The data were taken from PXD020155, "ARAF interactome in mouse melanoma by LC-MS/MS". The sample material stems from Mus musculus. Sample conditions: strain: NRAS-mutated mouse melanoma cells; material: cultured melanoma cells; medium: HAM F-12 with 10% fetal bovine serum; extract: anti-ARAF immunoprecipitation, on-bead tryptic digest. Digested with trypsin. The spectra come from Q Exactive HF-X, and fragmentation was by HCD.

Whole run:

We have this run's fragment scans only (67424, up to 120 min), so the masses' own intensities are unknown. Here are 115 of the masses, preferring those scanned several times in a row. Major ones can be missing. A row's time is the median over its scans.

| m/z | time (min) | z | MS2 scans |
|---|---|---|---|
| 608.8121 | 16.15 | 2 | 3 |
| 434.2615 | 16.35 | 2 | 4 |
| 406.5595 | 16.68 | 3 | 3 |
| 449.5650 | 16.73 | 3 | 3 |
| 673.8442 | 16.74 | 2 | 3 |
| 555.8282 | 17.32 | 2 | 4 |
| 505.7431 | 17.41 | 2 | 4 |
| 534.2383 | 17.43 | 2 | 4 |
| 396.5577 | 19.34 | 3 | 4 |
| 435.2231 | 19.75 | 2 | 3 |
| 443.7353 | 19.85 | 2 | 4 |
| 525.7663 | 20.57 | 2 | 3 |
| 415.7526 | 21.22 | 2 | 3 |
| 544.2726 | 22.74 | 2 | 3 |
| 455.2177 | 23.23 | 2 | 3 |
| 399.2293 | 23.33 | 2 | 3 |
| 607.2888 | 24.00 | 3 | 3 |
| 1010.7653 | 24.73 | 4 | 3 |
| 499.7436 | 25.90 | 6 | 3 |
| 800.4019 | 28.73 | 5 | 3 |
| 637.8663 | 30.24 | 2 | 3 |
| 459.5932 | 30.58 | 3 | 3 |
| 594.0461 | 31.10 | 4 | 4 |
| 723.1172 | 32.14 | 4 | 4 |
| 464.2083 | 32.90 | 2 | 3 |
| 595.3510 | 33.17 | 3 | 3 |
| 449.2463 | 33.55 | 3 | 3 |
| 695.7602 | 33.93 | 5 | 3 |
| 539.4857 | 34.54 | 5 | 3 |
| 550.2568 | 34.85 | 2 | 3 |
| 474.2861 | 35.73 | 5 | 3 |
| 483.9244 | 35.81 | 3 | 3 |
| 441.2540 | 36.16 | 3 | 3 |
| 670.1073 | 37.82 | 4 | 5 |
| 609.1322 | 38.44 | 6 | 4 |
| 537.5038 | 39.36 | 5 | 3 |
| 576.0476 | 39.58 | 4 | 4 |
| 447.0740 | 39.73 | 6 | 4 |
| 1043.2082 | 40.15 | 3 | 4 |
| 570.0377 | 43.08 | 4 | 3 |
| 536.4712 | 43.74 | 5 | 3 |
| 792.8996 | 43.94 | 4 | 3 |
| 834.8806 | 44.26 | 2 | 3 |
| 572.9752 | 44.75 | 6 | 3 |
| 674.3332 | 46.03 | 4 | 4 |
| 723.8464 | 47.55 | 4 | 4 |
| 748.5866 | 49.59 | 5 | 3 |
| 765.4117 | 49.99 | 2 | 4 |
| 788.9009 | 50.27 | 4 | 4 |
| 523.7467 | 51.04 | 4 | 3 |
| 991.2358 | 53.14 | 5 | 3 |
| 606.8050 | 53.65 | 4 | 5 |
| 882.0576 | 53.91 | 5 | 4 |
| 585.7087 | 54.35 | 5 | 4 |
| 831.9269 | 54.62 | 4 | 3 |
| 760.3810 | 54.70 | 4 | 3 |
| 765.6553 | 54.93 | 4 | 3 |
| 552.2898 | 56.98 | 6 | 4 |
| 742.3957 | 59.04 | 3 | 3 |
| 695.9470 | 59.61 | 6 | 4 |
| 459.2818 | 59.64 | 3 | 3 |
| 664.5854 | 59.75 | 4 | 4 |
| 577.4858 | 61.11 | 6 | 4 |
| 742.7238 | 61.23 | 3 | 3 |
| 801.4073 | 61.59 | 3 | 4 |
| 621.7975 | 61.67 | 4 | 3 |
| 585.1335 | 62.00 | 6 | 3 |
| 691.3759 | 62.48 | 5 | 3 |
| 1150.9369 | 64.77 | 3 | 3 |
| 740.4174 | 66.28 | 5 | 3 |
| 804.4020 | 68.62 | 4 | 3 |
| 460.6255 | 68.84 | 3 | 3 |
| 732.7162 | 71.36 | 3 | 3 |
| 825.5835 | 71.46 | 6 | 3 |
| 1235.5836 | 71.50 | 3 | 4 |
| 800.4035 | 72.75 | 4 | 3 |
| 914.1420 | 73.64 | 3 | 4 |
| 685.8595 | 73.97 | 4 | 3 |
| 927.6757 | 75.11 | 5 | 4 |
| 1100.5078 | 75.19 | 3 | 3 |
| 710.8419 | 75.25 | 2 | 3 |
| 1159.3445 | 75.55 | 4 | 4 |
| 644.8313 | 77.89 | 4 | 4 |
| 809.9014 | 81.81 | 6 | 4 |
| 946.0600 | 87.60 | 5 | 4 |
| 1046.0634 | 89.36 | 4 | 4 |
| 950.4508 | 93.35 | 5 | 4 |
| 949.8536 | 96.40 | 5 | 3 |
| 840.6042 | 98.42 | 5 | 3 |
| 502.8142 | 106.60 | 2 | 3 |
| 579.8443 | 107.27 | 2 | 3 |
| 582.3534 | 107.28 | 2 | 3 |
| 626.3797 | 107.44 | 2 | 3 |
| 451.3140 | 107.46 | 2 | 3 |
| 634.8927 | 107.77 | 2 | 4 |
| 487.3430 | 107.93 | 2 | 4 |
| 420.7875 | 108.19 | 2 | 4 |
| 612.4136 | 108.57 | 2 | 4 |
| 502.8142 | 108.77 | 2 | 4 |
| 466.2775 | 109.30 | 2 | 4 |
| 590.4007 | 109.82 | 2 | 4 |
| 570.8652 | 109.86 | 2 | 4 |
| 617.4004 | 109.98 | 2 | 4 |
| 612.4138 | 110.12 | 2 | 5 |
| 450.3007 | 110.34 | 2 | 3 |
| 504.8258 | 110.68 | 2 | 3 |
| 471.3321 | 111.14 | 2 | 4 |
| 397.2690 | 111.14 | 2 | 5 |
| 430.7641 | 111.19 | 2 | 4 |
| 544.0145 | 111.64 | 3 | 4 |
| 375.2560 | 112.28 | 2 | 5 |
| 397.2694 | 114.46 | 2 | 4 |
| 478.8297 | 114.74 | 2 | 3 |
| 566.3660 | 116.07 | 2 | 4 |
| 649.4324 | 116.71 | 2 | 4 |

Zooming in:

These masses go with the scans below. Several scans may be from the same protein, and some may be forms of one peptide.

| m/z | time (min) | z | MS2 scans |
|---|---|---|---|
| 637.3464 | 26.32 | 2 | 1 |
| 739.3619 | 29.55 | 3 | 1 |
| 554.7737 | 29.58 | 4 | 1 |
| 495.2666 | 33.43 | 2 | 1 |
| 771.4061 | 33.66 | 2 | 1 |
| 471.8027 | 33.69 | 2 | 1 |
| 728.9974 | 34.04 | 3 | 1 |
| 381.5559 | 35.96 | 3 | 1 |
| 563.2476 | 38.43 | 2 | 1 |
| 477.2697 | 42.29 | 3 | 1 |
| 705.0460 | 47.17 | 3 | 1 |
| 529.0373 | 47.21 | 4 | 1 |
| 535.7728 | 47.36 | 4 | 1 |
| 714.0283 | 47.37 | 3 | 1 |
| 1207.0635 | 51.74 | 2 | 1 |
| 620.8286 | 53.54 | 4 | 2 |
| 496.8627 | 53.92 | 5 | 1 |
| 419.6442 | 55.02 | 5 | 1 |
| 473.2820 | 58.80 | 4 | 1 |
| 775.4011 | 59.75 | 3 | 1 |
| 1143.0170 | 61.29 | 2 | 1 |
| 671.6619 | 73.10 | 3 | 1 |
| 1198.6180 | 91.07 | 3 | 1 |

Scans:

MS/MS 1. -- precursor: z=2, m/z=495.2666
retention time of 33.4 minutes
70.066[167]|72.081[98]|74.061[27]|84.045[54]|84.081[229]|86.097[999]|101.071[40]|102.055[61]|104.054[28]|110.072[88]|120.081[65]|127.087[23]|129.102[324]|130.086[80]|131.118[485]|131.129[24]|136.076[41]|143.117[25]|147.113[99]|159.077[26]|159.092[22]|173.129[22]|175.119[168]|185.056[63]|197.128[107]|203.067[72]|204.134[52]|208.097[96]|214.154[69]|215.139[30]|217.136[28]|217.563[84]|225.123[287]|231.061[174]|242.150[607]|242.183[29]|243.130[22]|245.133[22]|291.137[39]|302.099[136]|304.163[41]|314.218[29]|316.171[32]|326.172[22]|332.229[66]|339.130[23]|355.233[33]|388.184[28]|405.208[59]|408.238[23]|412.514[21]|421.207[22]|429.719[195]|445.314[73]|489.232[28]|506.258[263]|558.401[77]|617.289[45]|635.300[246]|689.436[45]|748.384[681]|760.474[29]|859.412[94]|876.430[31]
What it could be:
1. LQLETTER, very high, 99%
From: Plectin (Plec, Q9QXS1)
Fragment assignments:
| m/z | ion |
|---|---|
| 74.061 | imm. T |
| 84.045 | imm. E-H2O |
| 86.097 | imm. L/I |
| 101.071 | imm. Q |
| 102.055 | imm. E |
| 175.119 | y1 |
| 214.154 | a2 |
| 225.123 | b2-NH3 |
| 242.150 | b2 |
| 304.163 | y2 |
| 355.233 | b3 |
| 388.184 | y3-NH3 |
| 405.208 | y3 |
| 429.719 | y7-H2O++ |
| 489.232 | y4-NH3 |
| 506.258 | y4 |
| 617.289 | y5-H2O |
| 635.300 | y5 |
| 748.384 | y6 |
| 859.412 | y7-NH3 |

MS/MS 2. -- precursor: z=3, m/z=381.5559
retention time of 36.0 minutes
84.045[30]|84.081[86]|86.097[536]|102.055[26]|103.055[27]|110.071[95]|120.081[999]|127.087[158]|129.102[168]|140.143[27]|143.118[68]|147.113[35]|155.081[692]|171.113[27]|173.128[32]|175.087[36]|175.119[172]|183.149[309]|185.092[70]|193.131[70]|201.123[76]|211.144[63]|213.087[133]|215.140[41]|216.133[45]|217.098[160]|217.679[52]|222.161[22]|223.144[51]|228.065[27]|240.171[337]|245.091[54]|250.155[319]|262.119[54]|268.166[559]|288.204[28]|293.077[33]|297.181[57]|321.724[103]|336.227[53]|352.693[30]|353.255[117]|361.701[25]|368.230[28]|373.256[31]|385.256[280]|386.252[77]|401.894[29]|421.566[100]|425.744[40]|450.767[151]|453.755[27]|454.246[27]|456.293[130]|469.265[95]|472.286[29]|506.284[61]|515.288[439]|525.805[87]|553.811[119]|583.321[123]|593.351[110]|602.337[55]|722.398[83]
What it could be:
1. IEEEIRVVR, very high, 99%
From: Plectin (Plec, Q9QXS1)
Fragment assignments:
| m/z | ion |
|---|---|
| 84.045 | imm. E-H2O |
| 86.097 | imm. L/I |
| 102.055 | imm. E |
| 175.119 | y1 |
| 215.140 | a2 |
| 321.724 | y5++ |
| 373.256 | y3 |
| 450.767 | y7++ |
| 506.284 | y8-H2O++ |
| 515.288 | y8++ |
Looks chimeric with: FNPDLSKEHAPIR/4 at m/z 381.70, with b2 262.119, y2 288.204, y3 385.256, y4 456.293, y5 593.351, y6 722.398

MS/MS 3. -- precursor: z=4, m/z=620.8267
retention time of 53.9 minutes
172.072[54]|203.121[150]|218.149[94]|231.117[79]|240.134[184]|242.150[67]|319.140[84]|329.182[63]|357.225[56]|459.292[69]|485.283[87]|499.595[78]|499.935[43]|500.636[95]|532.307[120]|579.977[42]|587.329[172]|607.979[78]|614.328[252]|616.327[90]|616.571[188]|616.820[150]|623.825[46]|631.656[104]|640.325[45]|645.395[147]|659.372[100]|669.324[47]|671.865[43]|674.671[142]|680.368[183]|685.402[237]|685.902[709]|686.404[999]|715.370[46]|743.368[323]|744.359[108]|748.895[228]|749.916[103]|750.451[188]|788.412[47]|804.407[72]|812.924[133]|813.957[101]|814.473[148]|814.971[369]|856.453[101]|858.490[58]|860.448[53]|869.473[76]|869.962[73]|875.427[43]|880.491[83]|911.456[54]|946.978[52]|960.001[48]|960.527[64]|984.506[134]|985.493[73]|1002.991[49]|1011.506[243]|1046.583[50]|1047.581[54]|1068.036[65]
What it could be:
1. RSIQEELQHLRQSSEAEIQAK, very high, 99%
From: Plectin (Plec, Q9QXS1)
Fragment assignments:
| m/z | ion |
|---|---|
| 218.149 | y2 |
| 329.182 | y3-NH3 |
| 357.225 | b3 |
| 459.292 | y4 |
| 485.283 | b4 |
| 499.595 | y13+++ |
| 579.977 | y15+++ |
| 607.979 | b15+++ |
| 614.328 | b5 |
| 616.327 | precursor-H2O++++ |
| 616.571 | precursor-NH3++++ |
| 616.820 | precursor-NH3++++ isotope |
| 623.825 | y11++ |
| 631.656 | b16+++ |
| 659.372 | y6 |
| 674.671 | b17+++ |
| 680.368 | y12++ |
| 715.370 | a6 |
| 743.368 | b6 |
| 748.895 | y13++ |
| 788.412 | y7 |
| 804.407 | y14-NH3++ |
| 812.924 | y14++ |
| 856.453 | b7 |
| 860.448 | y15-H2O++ |
| 869.473 | y15++ |
| 911.456 | b15++ |
| 946.978 | b16++ |
| 984.506 | b8 |
| 1002.991 | b17-NH3++ |
| 1011.506 | b17++ |
| 1068.036 | b18++ |
Looks chimeric with: NGFIQSLKDDPSQSTNVLGEAKK/4 at m/z 619.82, with b2 172.072, b3 319.140, y5 532.307, y6 645.395, y10 1046.583

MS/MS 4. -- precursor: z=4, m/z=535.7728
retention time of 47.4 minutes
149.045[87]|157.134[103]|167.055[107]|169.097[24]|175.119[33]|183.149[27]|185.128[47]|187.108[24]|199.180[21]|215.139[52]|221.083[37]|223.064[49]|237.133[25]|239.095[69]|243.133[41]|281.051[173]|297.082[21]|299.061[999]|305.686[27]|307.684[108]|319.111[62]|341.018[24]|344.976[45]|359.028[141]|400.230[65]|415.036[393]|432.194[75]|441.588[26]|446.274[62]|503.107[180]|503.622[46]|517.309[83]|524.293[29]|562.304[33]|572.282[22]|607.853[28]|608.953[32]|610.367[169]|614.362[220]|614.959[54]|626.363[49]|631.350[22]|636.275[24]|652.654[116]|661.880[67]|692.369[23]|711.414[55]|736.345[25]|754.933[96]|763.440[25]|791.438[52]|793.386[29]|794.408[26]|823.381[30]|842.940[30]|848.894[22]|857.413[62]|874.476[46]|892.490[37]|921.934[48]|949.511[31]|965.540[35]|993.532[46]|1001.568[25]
What it could be:
1. ALLEEIERHGEKVEECQK, high, 90%
From: Plectin (Plec, Q9QXS1)
Fragment assignments:
| m/z | ion |
|---|---|
| 157.134 | a2 |
| 185.128 | b2 |
| 614.959 | y15+++ |
| 652.654 | y16+++ |
| 736.345 | y12++ |
| 848.894 | y14-NH3++ |
| 857.413 | y14++ |
| 921.934 | y15++ |

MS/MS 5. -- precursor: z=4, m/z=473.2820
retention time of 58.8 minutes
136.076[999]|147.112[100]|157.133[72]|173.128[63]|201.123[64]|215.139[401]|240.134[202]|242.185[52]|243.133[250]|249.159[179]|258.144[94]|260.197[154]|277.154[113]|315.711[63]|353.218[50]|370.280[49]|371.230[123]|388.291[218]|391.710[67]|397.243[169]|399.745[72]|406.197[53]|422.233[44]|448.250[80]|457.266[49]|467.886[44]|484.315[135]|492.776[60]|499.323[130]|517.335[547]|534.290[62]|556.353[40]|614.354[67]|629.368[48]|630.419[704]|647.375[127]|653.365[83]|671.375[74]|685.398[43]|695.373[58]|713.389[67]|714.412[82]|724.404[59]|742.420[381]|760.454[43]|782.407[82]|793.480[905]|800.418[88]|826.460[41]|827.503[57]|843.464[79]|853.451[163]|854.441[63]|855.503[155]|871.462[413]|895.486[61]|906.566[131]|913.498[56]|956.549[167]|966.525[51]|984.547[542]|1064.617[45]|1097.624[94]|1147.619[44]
What it could be:
1. LEQVRSLSAIYLEKLK, very high, 99%
From: Plectin (Plec, Q9QXS1)
Fragment assignments:
| m/z | ion |
|---|---|
| 136.076 | imm. Y |
| 147.112 | y1 |
| 173.128 | SL-CO internal |
| 201.123 | SL internal |
| 215.139 | a2 |
| 240.134 | EK-H2O internal |
| 242.185 | y2-H2O |
| 243.133 | b2 |
| 249.159 | IY-CO internal |
| 258.144 | EK internal |
| 260.197 | y2 |
| 277.154 | IY internal |
| 315.711 | y5++ |
| 353.218 | LEK-H2O internal |
| 370.280 | y3-H2O |
| 371.230 | LEK internal |
| 388.291 | y3 |
| 397.243 | y6++ |
| 406.197 | YLE internal |
| 448.250 | b8-H2O++ |
| 457.266 | b8++ |
| 484.315 | LEKL internal |
| 492.776 | b9++ |
| 499.323 | y4-H2O |
| 517.335 | y4 |
| 534.290 | YLEK internal |
| 630.419 | y5 |
| 685.398 | a6 |
| 695.373 | b6-H2O |
| 713.389 | b6 |
| 760.454 | y13++ |
| 793.480 | y6 |
| 895.486 | b8-H2O |
| 906.566 | y7 |
| 913.498 | b8 |
| 956.549 | a9 |
| 966.525 | b9-H2O |
| 984.547 | b9 |
| 1064.617 | y9 |
| 1097.624 | b10 |

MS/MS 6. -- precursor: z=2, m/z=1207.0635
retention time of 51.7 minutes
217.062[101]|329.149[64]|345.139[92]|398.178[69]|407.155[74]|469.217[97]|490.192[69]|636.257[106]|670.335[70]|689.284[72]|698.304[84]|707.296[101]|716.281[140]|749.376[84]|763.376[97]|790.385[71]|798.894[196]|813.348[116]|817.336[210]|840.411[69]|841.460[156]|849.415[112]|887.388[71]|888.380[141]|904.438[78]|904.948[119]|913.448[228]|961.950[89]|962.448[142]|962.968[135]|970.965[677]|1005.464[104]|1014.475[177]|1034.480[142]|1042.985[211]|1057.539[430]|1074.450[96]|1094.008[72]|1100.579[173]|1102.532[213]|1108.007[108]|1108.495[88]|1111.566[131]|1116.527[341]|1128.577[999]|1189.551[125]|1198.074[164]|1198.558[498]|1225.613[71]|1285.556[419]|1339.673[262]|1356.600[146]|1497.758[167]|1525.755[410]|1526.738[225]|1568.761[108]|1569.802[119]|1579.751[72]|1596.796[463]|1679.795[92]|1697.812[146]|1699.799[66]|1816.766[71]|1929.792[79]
What it could be:
1. KLNQNSRSEAPNWATQDSGFY, very high, 99%
From: Eukaryotic translation initiation factor 3 subunit E (Eif3e, P60229)
Fragment assignments:
| m/z | ion |
|---|---|
| 329.149 | y2 |
| 345.139 | TQD internal |
| 398.178 | PNW internal |
| 407.155 | DSGF internal |
| 469.217 | APNW internal |
| 670.335 | b12++ |
| 716.281 | y6 |
| 763.376 | b13++ |
| 790.385 | b14-NH3++ |
| 798.894 | b14++ |
| 817.336 | y7 |
| 840.411 | b15-H2O++ |
| 841.460 | b7 |
| 849.415 | b15++ |
| 888.380 | y8 |
| 904.438 | b16-H2O++ |
| 904.948 | b16-NH3++ |
| 913.448 | b16++ |
| 961.950 | b17-H2O++ |
| 962.448 | b17-NH3++ |
| 970.965 | b17++ |
| 1005.464 | b18-H2O++ |
| 1014.475 | b18++ |
| 1034.480 | b19-NH3++ |
| 1042.985 | b19++ |
| 1057.539 | b9 |
| 1074.450 | y9 |
| 1100.579 | a10 |
| 1108.007 | b20-NH3++ |
| 1111.566 | b10-NH3 |
| 1116.527 | b20++ |
| 1128.577 | b10 |
| 1198.074 | precursor-H2O++ |
| 1198.558 | precursor-NH3++ |
| 1225.613 | b11 |
| 1285.556 | y11 |
| 1339.673 | b12 |
| 1356.600 | y12 |
| 1497.758 | a13 |
| 1525.755 | b13 |
| 1579.751 | b14-NH3 |
| 1596.796 | b14 |
| 1679.795 | b15-H2O |
| 1697.812 | b15 |

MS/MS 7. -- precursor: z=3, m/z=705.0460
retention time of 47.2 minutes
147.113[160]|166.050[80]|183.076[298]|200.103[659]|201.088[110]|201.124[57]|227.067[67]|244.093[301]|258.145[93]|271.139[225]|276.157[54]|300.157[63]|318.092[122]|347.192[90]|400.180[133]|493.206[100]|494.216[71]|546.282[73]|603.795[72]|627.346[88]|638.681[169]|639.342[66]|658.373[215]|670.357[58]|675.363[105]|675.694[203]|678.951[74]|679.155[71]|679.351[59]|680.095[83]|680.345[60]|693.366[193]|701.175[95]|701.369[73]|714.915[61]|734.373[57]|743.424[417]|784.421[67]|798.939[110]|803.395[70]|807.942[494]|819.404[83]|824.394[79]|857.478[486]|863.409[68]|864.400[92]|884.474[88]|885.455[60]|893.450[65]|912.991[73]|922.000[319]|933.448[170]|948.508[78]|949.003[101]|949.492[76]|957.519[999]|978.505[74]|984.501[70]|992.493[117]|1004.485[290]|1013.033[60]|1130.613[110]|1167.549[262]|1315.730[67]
What it could be:
1. AQAEVEGLGKGVARLSAEAEK, very high, 99%
From: Plectin (Plec, Q9QXS1)
Fragment assignments:
| m/z | ion |
|---|---|
| 147.113 | y1 |
| 183.076 | b2-NH3 |
| 200.103 | b2 |
| 201.088 | AE internal |
| 201.124 | LS internal |
| 258.145 | y2-H2O |
| 271.139 | b3 |
| 276.157 | y2 |
| 300.157 | AEV internal |
| 347.192 | y3 |
| 400.180 | b4 |
| 638.681 | y19+++ |
| 658.373 | y13++ |
| 675.363 | b14-NH3++ |
| 714.915 | y14++ |
| 743.424 | y15++ |
| 798.939 | y16-H2O++ |
| 807.942 | y16++ |
| 857.478 | y17++ |
| 912.991 | y18-H2O++ |
| 922.000 | y18++ |
| 948.508 | y19-H2O++ |
| 949.003 | y19-NH3++ |
| 957.519 | y19++ |
| 1013.033 | y20-NH3++ |
| 1130.613 | y11 |
| 1315.730 | y13 |

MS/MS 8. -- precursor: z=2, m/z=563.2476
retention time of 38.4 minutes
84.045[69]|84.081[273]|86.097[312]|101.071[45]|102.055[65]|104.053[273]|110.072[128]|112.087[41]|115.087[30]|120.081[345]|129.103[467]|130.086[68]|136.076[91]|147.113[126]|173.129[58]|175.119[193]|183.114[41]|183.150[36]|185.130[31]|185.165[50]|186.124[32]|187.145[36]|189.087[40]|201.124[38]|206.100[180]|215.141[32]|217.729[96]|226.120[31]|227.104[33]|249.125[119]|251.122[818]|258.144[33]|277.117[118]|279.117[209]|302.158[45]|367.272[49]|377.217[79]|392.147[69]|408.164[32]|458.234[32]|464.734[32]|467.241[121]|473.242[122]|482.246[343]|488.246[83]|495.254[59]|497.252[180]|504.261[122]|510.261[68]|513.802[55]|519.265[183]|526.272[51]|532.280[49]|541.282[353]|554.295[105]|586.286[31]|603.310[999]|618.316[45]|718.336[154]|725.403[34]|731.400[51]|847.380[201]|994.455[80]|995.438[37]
What it could be:
1. MFEDPETTR, very high, 99%
From: Eukaryotic translation initiation factor 3 subunit E (Eif3e, P60229)
Fragment assignments:
| m/z | ion |
|---|---|
| 84.045 | imm. E-H2O |
| 102.055 | imm. E |
| 104.053 | imm. M |
| 112.087 | imm. R-NH3 |
| 120.081 | imm. F |
| 175.119 | y1 |
| 227.104 | PE internal |
| 249.125 | FE-CO internal |
| 251.122 | a2 |
| 277.117 | FE internal |
| 279.117 | b2 |
| 302.158 | y5++ |
| 377.217 | y3 |
| 392.147 | FED internal |
| 408.164 | b3 |
| 488.246 | y4-H2O |
| 586.286 | y5-NH3 |
| 603.310 | y5 |
| 718.336 | y6 |
| 847.380 | y7 |
| 994.455 | y8 |

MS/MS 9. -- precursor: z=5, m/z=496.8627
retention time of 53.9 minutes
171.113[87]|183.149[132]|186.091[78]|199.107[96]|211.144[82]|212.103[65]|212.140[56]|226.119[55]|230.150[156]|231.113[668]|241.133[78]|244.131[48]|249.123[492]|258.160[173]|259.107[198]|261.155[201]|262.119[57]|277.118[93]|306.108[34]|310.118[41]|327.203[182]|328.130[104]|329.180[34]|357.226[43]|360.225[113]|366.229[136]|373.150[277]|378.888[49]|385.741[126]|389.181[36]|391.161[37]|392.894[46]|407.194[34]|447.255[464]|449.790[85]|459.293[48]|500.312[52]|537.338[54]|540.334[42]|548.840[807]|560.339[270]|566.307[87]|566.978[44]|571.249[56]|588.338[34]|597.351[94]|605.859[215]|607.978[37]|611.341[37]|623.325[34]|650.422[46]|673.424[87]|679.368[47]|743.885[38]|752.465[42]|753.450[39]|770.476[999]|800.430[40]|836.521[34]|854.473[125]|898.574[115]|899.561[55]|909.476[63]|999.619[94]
The same neutral mass as scan 3, in a different charge state and at about the same time. Recurring here: scan 3's b3, b15+++ and y4.
What it could be:
1. RSIQEELQHLRQSSEAEIQAK, low, 60%
From: Plectin (Plec, Q9QXS1), if the peptide is right
Fragment assignments:
| m/z | ion |
|---|---|
| 230.150 | y4++ |
| 329.180 | y3-NH3 |
| 357.226 | b3 |
| 459.293 | y4 |
| 588.338 | y5 |
| 607.978 | b15+++ |
Looks chimeric with: EFNPTKPLLSVNK/3 at m/z 496.28, with y2 261.155, b2 277.118, y3 360.225, b3 391.161, y4 447.255, y5 560.339, y6 673.424, y7 770.476, y8 898.574, y9 999.619

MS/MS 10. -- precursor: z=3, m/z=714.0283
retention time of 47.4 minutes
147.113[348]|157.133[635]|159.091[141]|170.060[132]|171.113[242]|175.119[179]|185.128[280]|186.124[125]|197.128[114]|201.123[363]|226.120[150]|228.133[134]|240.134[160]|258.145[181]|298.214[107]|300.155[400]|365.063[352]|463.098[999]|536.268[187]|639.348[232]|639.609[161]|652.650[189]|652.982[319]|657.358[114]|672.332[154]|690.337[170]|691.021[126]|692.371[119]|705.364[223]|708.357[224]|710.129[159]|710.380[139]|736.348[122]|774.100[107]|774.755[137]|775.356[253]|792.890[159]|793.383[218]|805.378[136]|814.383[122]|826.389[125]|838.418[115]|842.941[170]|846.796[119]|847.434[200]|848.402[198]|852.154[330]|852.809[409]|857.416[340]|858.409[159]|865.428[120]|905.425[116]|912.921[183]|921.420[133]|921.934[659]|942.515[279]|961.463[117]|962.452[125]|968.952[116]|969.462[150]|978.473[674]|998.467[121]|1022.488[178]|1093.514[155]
Same neutral mass as scan 4, at another charge and at about the same time. Recurring here: scan 4's b2, y12++, y14++, y15++ and y16+++.
What it could be:
1. ALLEEIERHGEKVEECQK, high, 90%
From: Plectin (Plec, Q9QXS1)
Fragment assignments:
| m/z | ion |
|---|---|
| 147.113 | y1 |
| 157.133 | a2 |
| 185.128 | b2 |
| 258.145 | y2-NH3 |
| 298.214 | b3 |
| 652.650 | y16+++ |
| 652.982 | y16+++ isotope |
| 708.357 | precursor-NH3+++ |
| 736.348 | y12++ |
| 792.890 | y13++ |
| 848.402 | y14-H2O++ |
| 857.416 | y14++ |
| 912.921 | y15-H2O++ |
| 921.934 | y15++ |
| 969.462 | y16-H2O++ |
| 978.473 | y16++ |

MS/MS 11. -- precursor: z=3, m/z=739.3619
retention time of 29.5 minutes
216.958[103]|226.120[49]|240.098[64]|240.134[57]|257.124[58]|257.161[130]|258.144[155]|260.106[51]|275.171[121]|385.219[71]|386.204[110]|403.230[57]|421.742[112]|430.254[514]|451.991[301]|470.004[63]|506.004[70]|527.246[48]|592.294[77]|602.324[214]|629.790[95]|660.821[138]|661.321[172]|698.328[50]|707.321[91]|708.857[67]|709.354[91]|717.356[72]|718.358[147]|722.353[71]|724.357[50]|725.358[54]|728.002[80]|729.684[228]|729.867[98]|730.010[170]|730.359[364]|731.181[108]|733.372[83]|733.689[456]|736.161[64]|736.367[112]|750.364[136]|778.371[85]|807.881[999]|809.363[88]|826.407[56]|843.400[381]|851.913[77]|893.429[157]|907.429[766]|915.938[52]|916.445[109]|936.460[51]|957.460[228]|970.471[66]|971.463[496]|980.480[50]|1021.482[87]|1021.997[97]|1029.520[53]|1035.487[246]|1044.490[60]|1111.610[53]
What it could be:
1. MQEEVARREEAAVDAQQQK, high, 90%
From: Plectin (Plec, Q9QXS1)
Fragment assignments:
| m/z | ion |
|---|---|
| 257.124 | QQ internal |
| 257.161 | y2-H2O |
| 258.144 | y2-NH3 |
| 260.106 | b2 |
| 275.171 | y2 |
| 385.219 | y3-H2O |
| 386.204 | y3-NH3 |
| 403.230 | y3 |
| 602.324 | y5 |
| 629.790 | b10++ |
| 717.356 | y6 |
| 733.689 | precursor-NH3+++ |
| 750.364 | b13++ |
| 807.881 | b14++ |
| 843.400 | b15++ |
| 907.429 | b16++ |
| 970.471 | y17-NH3++ |
| 971.463 | b17++ |
| 1035.487 | b18++ |

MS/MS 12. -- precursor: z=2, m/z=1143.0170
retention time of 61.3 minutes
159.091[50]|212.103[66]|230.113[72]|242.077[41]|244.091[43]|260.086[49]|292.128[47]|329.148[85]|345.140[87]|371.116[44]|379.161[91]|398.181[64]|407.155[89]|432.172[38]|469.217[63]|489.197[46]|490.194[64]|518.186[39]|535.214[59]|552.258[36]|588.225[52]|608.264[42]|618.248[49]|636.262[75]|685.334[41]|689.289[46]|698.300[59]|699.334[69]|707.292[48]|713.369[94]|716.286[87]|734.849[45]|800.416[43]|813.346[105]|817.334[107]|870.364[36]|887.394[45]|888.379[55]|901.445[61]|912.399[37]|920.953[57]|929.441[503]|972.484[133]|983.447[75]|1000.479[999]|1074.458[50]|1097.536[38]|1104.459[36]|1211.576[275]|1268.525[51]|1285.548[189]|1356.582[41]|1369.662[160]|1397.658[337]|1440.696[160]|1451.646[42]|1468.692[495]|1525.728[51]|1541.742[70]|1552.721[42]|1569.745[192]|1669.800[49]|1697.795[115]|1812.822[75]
Against scan 6, this peptide measures about 128.09 Da lighter. Recurring here: that scan's y2, y6, y7, y8, y9, y11 and y12. Shifted by that mass: scan 6's b7 to 713.369 (b6 here), b9 to 929.441 (b8 here), b10 to 1000.479 (b9 here), b11 to 1097.536 (b10 here), b12 to 1211.576 (b11 here).
What it could be:
1. LNQNSRSEAPNWATQDSGFY, very high, 99%
From: Eukaryotic translation initiation factor 3 subunit E (Eif3e, P60229)
Fragment assignments:
| m/z | ion |
|---|---|
| 159.091 | imm. W |
| 212.103 | PN internal |
| 230.113 | TQ internal |
| 242.077 | DSG-H2O internal |
| 244.091 | QD internal |
| 260.086 | DSG internal |
| 292.128 | SGF internal |
| 329.148 | y2 |
| 345.140 | TQD internal |
| 398.181 | PNW internal |
| 407.155 | DSGF internal |
| 432.172 | TQDS internal |
| 469.217 | APNW internal |
| 588.225 | y5 |
| 699.334 | b12++ |
| 713.369 | b6 |
| 716.286 | y6 |
| 734.849 | b13++ |
| 817.334 | y7 |
| 870.364 | y8-H2O |
| 888.379 | y8 |
| 901.445 | a8 |
| 929.441 | b8 |
| 972.484 | a9 |
| 983.447 | b9-NH3 |
| 1000.479 | b9 |
| 1074.458 | y9 |
| 1097.536 | b10 |
| 1211.576 | b11 |
| 1268.525 | y11-NH3 |
| 1285.548 | y11 |
| 1356.582 | y12 |
| 1369.662 | a12 |
| 1397.658 | b12 |
| 1440.696 | a13 |
| 1451.646 | b13-NH3 |
| 1468.692 | b13 |
| 1541.742 | a14 |
| 1552.721 | b14-NH3 |
| 1569.745 | b14 |
| 1669.800 | a15 |
| 1697.795 | b15 |
| 1812.822 | b16 |

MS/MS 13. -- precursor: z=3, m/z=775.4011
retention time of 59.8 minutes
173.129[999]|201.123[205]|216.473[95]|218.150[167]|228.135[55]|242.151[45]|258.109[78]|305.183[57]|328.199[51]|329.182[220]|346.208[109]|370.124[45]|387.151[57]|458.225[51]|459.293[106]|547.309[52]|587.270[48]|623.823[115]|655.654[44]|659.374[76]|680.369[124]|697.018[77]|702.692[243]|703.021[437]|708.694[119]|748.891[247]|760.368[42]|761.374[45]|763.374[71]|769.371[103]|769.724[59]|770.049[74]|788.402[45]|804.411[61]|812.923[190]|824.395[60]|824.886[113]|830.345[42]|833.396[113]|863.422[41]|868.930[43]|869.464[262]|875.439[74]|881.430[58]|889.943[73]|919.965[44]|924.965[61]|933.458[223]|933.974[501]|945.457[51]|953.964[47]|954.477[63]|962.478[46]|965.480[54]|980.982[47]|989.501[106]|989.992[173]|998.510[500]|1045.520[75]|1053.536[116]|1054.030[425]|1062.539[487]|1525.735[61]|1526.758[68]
Compared with scan 3, this peptide measures about 156.10 Da lighter. The peaks in common include scan 3's y2, y4, y6, y11++, y12++, y13++, y14++ and y15++. Shifted by that mass, divided by the ion's charge: scan 3's b3 to 201.123 (b2 here), b4 to 329.182 (b3 here), b5 to 458.225 (b4 here), b6 to 587.270 (b5 here), b16++ to 868.930 (b15++ here).
What it could be:
1. SIQEELQHLRQSSEAEIQAK, very high, 99%
From: Plectin (Plec, Q9QXS1)
Fragment assignments:
| m/z | ion |
|---|---|
| 173.129 | a2 |
| 201.123 | b2 |
| 218.150 | y2 |
| 242.151 | IQ internal |
| 258.109 | QE internal |
| 328.199 | y3-H2O |
| 329.182 | b3 |
| 346.208 | y3 |
| 387.151 | QEE internal |
| 458.225 | b4 |
| 459.293 | y4 |
| 587.270 | b5 |
| 623.823 | y11++ |
| 659.374 | y6 |
| 680.369 | y12++ |
| 708.694 | y18+++ |
| 748.891 | y13++ |
| 760.368 | b13-NH3++ |
| 769.724 | precursor-NH3+++ |
| 804.411 | y14-NH3++ |
| 812.923 | y14++ |
| 868.930 | b15++ |
| 869.464 | y15++ |
| 875.439 | y8 |
| 933.458 | b16++ |
| 933.974 | y16++ |
| 945.457 | y9-NH3 |
| 962.478 | y9 |
| 965.480 | b8 |
| 980.982 | b17-H2O++ |
| 989.501 | y17-H2O++ |
| 989.992 | b17++ |
| 998.510 | y17++ |
| 1045.520 | b18-NH3++ |
| 1053.536 | y18-H2O++ |
| 1054.030 | b18++ |
| 1062.539 | y18++ |

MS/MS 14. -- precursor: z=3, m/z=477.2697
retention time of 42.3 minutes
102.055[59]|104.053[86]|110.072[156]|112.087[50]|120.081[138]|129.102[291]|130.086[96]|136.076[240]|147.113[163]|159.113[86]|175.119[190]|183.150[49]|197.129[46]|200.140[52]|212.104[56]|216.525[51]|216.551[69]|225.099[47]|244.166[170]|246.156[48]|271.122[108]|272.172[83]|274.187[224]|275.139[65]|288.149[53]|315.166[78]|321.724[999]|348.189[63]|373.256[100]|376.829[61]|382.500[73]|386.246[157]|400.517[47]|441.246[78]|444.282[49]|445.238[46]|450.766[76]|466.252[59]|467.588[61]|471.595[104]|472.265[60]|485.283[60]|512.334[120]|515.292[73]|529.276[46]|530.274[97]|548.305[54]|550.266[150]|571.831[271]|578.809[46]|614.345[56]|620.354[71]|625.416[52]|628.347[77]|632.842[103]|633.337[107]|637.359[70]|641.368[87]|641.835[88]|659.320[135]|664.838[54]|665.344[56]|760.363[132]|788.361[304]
Against scan 2, this peptide measures about 287.14 Da heavier. Recurring here: that scan's y1, y3, y5++, y7++ and y8++.
What it could be:
1. MRIEEEIRVVR, very high, 99%
From: Plectin (Plec, Q9QXS1)
Fragment assignments:
| m/z | ion |
|---|---|
| 102.055 | imm. E |
| 104.053 | imm. M |
| 112.087 | imm. R-NH3 |
| 175.119 | y1 |
| 271.122 | b2-NH3 |
| 274.187 | y2 |
| 288.149 | b2 |
| 321.724 | y5++ |
| 373.256 | y3 |
| 386.246 | y6++ |
| 450.766 | y7++ |
| 471.595 | precursor-NH3+++ |
| 512.334 | y4-NH3 |
| 515.292 | y8++ |
| 529.276 | b8++ |
| 530.274 | b4 |
| 571.831 | y9++ |
| 578.809 | b9++ |
| 625.416 | y5-NH3 |
| 628.347 | b10++ |
| 641.368 | y10-NH3++ |
| 659.320 | b5 |
| 760.363 | a6 |
| 788.361 | b6 |

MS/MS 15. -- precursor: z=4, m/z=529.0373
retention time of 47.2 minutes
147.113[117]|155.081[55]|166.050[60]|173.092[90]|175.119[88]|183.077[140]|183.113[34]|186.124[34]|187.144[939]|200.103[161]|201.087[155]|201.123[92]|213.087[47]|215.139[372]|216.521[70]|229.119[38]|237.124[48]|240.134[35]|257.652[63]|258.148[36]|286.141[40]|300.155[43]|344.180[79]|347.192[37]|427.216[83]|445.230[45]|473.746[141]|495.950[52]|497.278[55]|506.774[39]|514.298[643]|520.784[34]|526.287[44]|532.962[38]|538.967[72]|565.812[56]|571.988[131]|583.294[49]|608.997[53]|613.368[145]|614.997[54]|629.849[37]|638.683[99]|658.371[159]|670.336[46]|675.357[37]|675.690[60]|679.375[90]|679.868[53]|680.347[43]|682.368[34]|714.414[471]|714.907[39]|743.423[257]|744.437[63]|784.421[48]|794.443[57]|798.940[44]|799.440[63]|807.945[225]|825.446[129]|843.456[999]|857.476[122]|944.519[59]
The same neutral mass as scan 7, at another charge and at about the same time. Shared peaks include scan 7's y1, y3, y13++, y14++, y15++, y16++, y17++ and y19+++.
What it could be:
1. AQAEVEGLGKGVARLSAEAEK, very high, 99%
From: Plectin (Plec, Q9QXS1)
Fragment assignments:
| m/z | ion |
|---|---|
| 147.113 | y1 |
| 183.077 | b2-NH3 |
| 200.103 | b2 |
| 258.148 | y2-H2O |
| 286.141 | VEG internal |
| 300.155 | AEV internal |
| 347.192 | y3 |
| 495.950 | y15+++ |
| 538.967 | y16+++ |
| 565.812 | y11++ |
| 571.988 | y17+++ |
| 614.997 | y18+++ |
| 638.683 | y19+++ |
| 658.371 | y13++ |
| 675.357 | b14-NH3++ |
| 714.907 | y14++ |
| 743.423 | y15++ |
| 798.940 | y16-H2O++ |
| 799.440 | y16-H2O++ isotope |
| 807.945 | y16++ |
| 857.476 | y17++ |
Looks chimeric with: TLETVPLER/2 at m/z 529.30, with y1 175.119, b2 215.139, b3 344.180, b4 445.230, y4 514.298, y5 613.368, y6 714.414, y7 843.456

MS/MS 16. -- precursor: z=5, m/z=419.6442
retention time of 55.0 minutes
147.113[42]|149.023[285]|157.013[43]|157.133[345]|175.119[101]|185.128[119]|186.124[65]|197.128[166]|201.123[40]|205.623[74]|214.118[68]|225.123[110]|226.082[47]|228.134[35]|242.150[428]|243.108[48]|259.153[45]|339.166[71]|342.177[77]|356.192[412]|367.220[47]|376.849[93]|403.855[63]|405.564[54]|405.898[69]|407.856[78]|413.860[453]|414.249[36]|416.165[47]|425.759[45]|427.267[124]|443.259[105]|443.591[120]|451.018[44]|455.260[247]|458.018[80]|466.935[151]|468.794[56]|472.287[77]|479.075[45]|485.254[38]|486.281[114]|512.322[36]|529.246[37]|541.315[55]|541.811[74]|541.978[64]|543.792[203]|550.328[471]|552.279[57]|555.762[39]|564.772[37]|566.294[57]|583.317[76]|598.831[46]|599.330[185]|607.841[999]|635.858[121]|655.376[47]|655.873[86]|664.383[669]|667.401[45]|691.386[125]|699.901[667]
What it could be:
1. LQNVQIALDYLRHRQVK, very high, 99%
From: Plectin (Plec, Q9QXS1)
Fragment assignments:
| m/z | ion |
|---|---|
| 147.113 | y1 |
| 157.133 | IA-CO internal |
| 185.128 | IA internal |
| 186.124 | NV-CO internal |
| 214.118 | NV internal |
| 225.123 | b2-NH3 |
| 228.134 | VQ internal |
| 242.150 | b2 |
| 243.108 | QN internal |
| 339.166 | b3-NH3 |
| 342.177 | QNV internal |
| 356.192 | b3 |
| 367.220 | y8+++ |
| 405.564 | y9+++ |
| 405.898 | y9+++ isotope |
| 427.267 | a4 |
| 443.259 | y10+++ |
| 443.591 | y10+++ isotope |
| 455.260 | b4 |
| 466.935 | y11+++ |
| 468.794 | y7++ |
| 541.811 | y8-NH3++ |
| 550.328 | y8++ |
| 566.294 | b5-NH3 |
| 583.317 | b5 |
| 598.831 | y9-H2O++ |
| 599.330 | y9-NH3++ |
| 607.841 | y9++ |
| 655.376 | y10-H2O++ |
| 655.873 | y10-NH3++ |
| 664.383 | y10++ |
| 667.401 | y5 |
| 691.386 | y11-NH3++ |
| 699.901 | y11++ |

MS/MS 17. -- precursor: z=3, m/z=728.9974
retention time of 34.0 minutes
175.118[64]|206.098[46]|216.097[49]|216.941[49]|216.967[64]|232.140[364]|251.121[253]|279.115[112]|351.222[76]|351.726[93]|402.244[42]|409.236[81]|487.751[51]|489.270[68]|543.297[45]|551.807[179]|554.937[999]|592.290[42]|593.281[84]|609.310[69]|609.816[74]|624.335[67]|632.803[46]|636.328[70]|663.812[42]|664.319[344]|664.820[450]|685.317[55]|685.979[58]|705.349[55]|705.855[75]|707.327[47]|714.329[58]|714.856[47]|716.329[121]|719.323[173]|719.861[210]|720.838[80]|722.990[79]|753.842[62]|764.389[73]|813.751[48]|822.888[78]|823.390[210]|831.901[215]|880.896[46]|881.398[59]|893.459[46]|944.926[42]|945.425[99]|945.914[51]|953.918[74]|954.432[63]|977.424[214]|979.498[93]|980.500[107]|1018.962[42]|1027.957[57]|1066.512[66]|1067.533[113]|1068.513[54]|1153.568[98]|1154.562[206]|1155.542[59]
Relative to scan 8, this peptide measures about 1059.49 Da heavier. The peaks in common include that scan's b2 and y1. Shifted by that mass, divided by the ion's charge: scan 8's y5++ to 831.901 (y14++ here).
What it could be:
1. MFEDPETTRQMQSTRDGR, low, 60%
From: Eukaryotic translation initiation factor 3 subunit E (Eif3e, P60229), if the peptide is right
Fragment assignments:
| m/z | ion |
|---|---|
| 175.118 | y1 |
| 232.140 | y2 |
| 251.121 | a2 |
| 279.115 | b2 |
| 593.281 | y15+++ |
| 685.317 | y17+++ |
| 722.990 | precursor-H2O+++ |
| 822.888 | y14-H2O++ |
| 823.390 | y14-NH3++ |
| 831.901 | y14++ |
| 880.896 | y15-NH3++ |
| 881.398 | y15-NH3++ isotope |
| 944.926 | y16-H2O++ |
| 945.425 | y16-NH3++ |
| 977.424 | b16++ |
| 1018.962 | y17-NH3++ |

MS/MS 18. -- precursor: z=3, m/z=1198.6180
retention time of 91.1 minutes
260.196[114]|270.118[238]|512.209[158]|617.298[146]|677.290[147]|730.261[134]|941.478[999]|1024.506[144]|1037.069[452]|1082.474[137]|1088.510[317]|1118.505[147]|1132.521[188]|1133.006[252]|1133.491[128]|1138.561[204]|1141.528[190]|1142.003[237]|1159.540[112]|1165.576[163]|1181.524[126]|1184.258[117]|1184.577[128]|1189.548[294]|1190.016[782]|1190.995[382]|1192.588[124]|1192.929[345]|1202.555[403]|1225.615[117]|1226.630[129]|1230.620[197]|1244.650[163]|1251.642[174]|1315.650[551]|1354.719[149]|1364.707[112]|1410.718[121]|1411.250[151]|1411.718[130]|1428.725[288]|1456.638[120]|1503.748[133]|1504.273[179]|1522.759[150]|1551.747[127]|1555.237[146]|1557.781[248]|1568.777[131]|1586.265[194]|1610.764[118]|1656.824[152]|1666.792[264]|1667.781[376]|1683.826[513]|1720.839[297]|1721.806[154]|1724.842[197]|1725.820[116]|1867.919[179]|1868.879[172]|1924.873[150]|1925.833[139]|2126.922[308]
What it could be:
1. VQSGSESVIQEYVDLRTRYSELTTLTSQYIK, low, 60%
From: Plectin (Plec, Q9QXS1), if the peptide is right
Fragment assignments:
| m/z | ion |
|---|---|
| 1024.506 | b18++ |
| 1165.576 | y30+++ |
| 1192.588 | precursor-H2O+++ |
| 1192.929 | precursor-NH3+++ |
| 1410.718 | y23++ |
| 1586.265 | b28++ |
| 1683.826 | y29++ |

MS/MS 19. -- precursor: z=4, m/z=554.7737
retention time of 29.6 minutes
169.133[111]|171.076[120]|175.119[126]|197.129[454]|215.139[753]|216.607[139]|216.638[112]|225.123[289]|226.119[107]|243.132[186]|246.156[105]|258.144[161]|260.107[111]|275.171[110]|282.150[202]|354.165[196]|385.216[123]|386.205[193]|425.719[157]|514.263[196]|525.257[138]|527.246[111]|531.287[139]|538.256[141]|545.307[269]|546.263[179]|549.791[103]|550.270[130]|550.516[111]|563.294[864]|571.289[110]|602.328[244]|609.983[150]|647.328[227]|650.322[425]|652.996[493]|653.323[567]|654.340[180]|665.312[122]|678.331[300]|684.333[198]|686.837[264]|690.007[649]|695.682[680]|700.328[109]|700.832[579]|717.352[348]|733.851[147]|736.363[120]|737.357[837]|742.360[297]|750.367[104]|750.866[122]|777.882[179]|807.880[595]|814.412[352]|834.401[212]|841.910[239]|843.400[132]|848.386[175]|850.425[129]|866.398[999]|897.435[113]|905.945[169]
The same neutral mass as scan 11, at another charge and at about the same time. The peaks in common include scan 11's b2, b13++, b14++, b15++, y2, y5 and y6.
What it could be:
1. MQEEVARREEAAVDAQQQK, very high, 99%
From: Plectin (Plec, Q9QXS1)
Fragment assignments:
| m/z | ion |
|---|---|
| 258.144 | y2-NH3 |
| 260.107 | b2 |
| 275.171 | y2 |
| 385.216 | y3-H2O |
| 386.205 | y3-NH3 |
| 514.263 | y4-NH3 |
| 531.287 | y4 |
| 550.270 | precursor-H2O++++ |
| 550.516 | precursor-NH3++++ |
| 602.328 | y5 |
| 609.983 | y16+++ |
| 652.996 | y17+++ |
| 665.312 | b11++ |
| 678.331 | y12-NH3++ |
| 686.837 | y12++ |
| 695.682 | y18+++ |
| 700.328 | y6-NH3 |
| 700.832 | b12++ |
| 717.352 | y6 |
| 750.367 | b13++ |
| 750.866 | b13++ isotope |
| 807.880 | b14++ |
| 834.401 | b15-H2O++ |
| 843.400 | b15++ |
| 905.945 | y16-NH3++ |
Looks chimeric with: EIESSPQYR/2 at m/z 554.77, with y1 175.119, b2 243.132, y4 563.294, y5 650.322, y6 737.357, y7 866.398

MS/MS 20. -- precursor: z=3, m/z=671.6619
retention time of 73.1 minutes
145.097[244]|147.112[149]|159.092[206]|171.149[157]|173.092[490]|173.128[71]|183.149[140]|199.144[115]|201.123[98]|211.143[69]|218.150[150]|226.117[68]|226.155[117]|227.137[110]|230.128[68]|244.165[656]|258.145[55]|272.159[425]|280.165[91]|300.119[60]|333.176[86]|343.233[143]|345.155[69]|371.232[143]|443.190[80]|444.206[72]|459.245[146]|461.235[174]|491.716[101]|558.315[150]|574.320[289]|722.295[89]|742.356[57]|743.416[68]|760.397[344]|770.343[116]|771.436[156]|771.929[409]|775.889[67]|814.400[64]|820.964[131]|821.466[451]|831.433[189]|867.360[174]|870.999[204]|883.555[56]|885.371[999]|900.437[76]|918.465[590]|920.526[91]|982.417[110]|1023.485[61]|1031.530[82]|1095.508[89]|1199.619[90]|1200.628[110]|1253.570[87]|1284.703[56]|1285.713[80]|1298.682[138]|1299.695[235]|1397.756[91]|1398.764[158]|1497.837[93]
What it could be:
1. YYRESADPLSAWLQDAK, very high, 99%
From: Plectin (Plec, Q9QXS1)
Fragment assignments:
| m/z | ion |
|---|---|
| 147.112 | y1 |
| 159.092 | imm. W |
| 201.123 | y2-NH3 |
| 218.150 | y2 |
| 272.159 | LSA internal |
| 333.176 | y3 |
| 345.155 | SAW internal |
| 443.190 | b7++ |
| 444.206 | y4-NH3 |
| 461.235 | y4 |
| 491.716 | b8++ |
| 574.320 | y5 |
| 760.397 | y6 |
| 770.343 | b6 |
| 814.400 | y7-NH3 |
| 831.433 | y7 |
| 867.360 | b7-H2O |
| 885.371 | b7 |
| 918.465 | y8 |
| 982.417 | b8 |
| 1095.508 | b9 |
| 1253.570 | b11 |

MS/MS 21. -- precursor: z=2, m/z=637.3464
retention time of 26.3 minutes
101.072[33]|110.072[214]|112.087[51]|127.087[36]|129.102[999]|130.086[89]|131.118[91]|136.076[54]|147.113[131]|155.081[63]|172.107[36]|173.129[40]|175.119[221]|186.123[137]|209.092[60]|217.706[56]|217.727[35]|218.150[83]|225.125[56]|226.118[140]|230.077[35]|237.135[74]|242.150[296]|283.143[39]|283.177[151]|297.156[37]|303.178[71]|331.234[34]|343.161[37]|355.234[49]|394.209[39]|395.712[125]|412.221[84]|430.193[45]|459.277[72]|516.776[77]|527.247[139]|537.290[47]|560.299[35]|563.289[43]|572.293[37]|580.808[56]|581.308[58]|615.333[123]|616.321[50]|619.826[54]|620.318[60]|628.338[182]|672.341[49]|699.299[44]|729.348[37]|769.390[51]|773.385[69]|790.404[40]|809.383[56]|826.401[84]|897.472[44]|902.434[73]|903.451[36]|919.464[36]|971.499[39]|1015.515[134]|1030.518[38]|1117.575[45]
Compared with scan 1, the neutral mass is about 284.16 Da heavier. The peaks in common include that scan's b2, b3 and y1. Shifted by that mass: scan 1's y5 to 919.464 (y7 here).
What it could be:
1. LQLETTERQR, very high, 99%
From: Plectin (Plec, Q9QXS1)
Fragment assignments:
| m/z | ion |
|---|---|
| 101.072 | imm. Q |
| 112.087 | imm. R-NH3 |
| 175.119 | y1 |
| 225.125 | b2-NH3 |
| 242.150 | b2 |
| 303.178 | y2 |
| 355.234 | b3 |
| 395.712 | y6++ |
| 459.277 | y3 |
| 516.776 | y8++ |
| 572.293 | y9-NH3++ |
| 580.808 | y9++ |
| 581.308 | y9++ isotope |
| 628.338 | precursor-H2O++ |
| 672.341 | y5-NH3 |
| 773.385 | y6-NH3 |
| 902.434 | y7-NH3 |
| 919.464 | y7 |
| 1015.515 | y8-NH3 |

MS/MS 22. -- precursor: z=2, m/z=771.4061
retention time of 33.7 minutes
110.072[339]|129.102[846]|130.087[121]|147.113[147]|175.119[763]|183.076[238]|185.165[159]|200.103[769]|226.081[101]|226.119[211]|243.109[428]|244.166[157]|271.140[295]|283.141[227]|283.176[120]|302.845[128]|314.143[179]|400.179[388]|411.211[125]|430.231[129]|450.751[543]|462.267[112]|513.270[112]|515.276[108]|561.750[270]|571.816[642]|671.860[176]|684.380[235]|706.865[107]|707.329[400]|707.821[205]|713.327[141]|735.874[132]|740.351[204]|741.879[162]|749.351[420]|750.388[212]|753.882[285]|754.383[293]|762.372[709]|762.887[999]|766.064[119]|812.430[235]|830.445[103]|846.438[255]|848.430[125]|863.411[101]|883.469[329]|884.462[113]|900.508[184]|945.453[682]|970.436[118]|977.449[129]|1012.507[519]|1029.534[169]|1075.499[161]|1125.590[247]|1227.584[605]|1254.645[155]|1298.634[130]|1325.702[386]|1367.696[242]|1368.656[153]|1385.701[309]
What it could be:
1. AQAELEAQELQRR, very high, 99%
From: Plectin (Plec, Q9QXS1)
Fragment assignments:
| m/z | ion |
|---|---|
| 175.119 | y1 |
| 183.076 | b2-NH3 |
| 200.103 | b2 |
| 271.140 | b3 |
| 400.179 | b4 |
| 450.751 | y7++ |
| 513.270 | b5 |
| 515.276 | y8++ |
| 571.816 | y9++ |
| 671.860 | y11++ |
| 684.380 | y5-NH3 |
| 735.874 | y12++ |
| 762.887 | precursor-NH3++ |
| 812.430 | y6-NH3 |
| 883.469 | y7-NH3 |
| 900.508 | y7 |
| 970.436 | b9 |
| 1012.507 | y8-NH3 |
| 1029.534 | y8 |
| 1125.590 | y9-NH3 |
| 1254.645 | y10-NH3 |
| 1325.702 | y11-NH3 |
| 1367.696 | b12 |

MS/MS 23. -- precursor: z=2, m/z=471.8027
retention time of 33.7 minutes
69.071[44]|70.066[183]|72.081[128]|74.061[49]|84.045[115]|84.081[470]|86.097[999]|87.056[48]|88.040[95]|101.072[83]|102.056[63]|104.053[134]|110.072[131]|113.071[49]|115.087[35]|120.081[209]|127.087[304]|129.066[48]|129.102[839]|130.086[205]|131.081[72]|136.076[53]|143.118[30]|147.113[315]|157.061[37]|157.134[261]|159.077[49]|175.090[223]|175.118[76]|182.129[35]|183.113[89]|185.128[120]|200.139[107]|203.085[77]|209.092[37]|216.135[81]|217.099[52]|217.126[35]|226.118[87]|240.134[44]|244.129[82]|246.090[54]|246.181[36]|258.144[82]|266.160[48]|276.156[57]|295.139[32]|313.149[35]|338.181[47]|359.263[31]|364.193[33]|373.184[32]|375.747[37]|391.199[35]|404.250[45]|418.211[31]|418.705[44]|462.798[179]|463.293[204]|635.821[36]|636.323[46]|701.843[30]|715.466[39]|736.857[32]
What it could be:
1. QVLKDLVK, high, 95%
From: Eukaryotic translation initiation factor 3 subunit E (Eif3e, P60229)
Fragment assignments:
| m/z | ion |
|---|---|
| 72.081 | imm. V |
| 84.045 | imm. Q-NH3 |
| 84.081 | imm. K-NH3 |
| 86.097 | imm. L/I |
| 88.040 | imm. D |
| 101.072 | a1 |
| 129.102 | y1-H2O |
| 130.086 | y1-NH3 |
| 147.113 | y1 |
| 200.139 | a2 |
| 246.181 | y2 |
| 359.263 | y3 |
| 462.798 | precursor-H2O++ |
| 463.293 | precursor-NH3++ |
| 715.466 | y6 |

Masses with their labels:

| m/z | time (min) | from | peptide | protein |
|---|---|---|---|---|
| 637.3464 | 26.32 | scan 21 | LQLETTERQR | Plec |
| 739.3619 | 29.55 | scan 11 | MQEEVARREEAAVDAQQQK | Plec |
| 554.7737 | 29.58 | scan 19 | MQEEVARREEAAVDAQQQK | Plec |
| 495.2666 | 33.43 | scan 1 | LQLETTER | Plec |
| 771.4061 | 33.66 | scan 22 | AQAELEAQELQRR | Plec |
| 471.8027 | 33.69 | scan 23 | QVLKDLVK | Eif3e |
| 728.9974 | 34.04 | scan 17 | MFEDPETTRQMQSTRDGR (uncertain) | Eif3e, if the peptide is right |
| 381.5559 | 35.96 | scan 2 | IEEEIRVVR | Plec |
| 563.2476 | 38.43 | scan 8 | MFEDPETTR | Eif3e |
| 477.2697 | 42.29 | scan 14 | MRIEEEIRVVR | Plec |
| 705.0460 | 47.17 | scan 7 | AQAEVEGLGKGVARLSAEAEK | Plec |
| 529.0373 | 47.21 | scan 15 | AQAEVEGLGKGVARLSAEAEK | Plec |
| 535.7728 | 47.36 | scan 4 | ALLEEIERHGEKVEECQK | Plec |
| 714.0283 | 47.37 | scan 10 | ALLEEIERHGEKVEECQK | Plec |
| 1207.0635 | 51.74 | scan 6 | KLNQNSRSEAPNWATQDSGFY | Eif3e |
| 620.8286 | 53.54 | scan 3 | RSIQEELQHLRQSSEAEIQAK | Plec |
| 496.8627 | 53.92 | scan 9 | RSIQEELQHLRQSSEAEIQAK (uncertain) | Plec, if the peptide is right |
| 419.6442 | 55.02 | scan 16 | LQNVQIALDYLRHRQVK | Plec |
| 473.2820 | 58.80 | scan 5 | LEQVRSLSAIYLEKLK | Plec |
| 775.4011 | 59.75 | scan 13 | SIQEELQHLRQSSEAEIQAK | Plec |
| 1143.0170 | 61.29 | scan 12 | LNQNSRSEAPNWATQDSGFY | Eif3e |
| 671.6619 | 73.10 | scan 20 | YYRESADPLSAWLQDAK | Plec |
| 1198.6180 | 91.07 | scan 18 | VQSGSESVIQEYVDLRTRYSELTTLTSQYIK (uncertain) | Plec, if the peptide is right |

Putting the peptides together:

- Scans 1, 2, 3, 4, 5, 7, 10, 11, 13, 14, 15, 16, 19, 20, 21 and 22: 13 peptides of Plectin (Plec, Q9QXS1). These scans cover residues 248-264, 1174-1194, 1219-1234, 1356-1372, 1398-1415, 1529-1581 and 1593-1613 of its 4691 residues. Scans 9 and 18 may belong here too.
- Scans 6, 8, 12 and 23: 4 peptides of Eukaryotic translation initiation factor 3 subunit E (Eif3e, P60229). These scans cover residues 94-102, 272-279 and 425-445 of its 445 residues. Scan 17 may belong here too.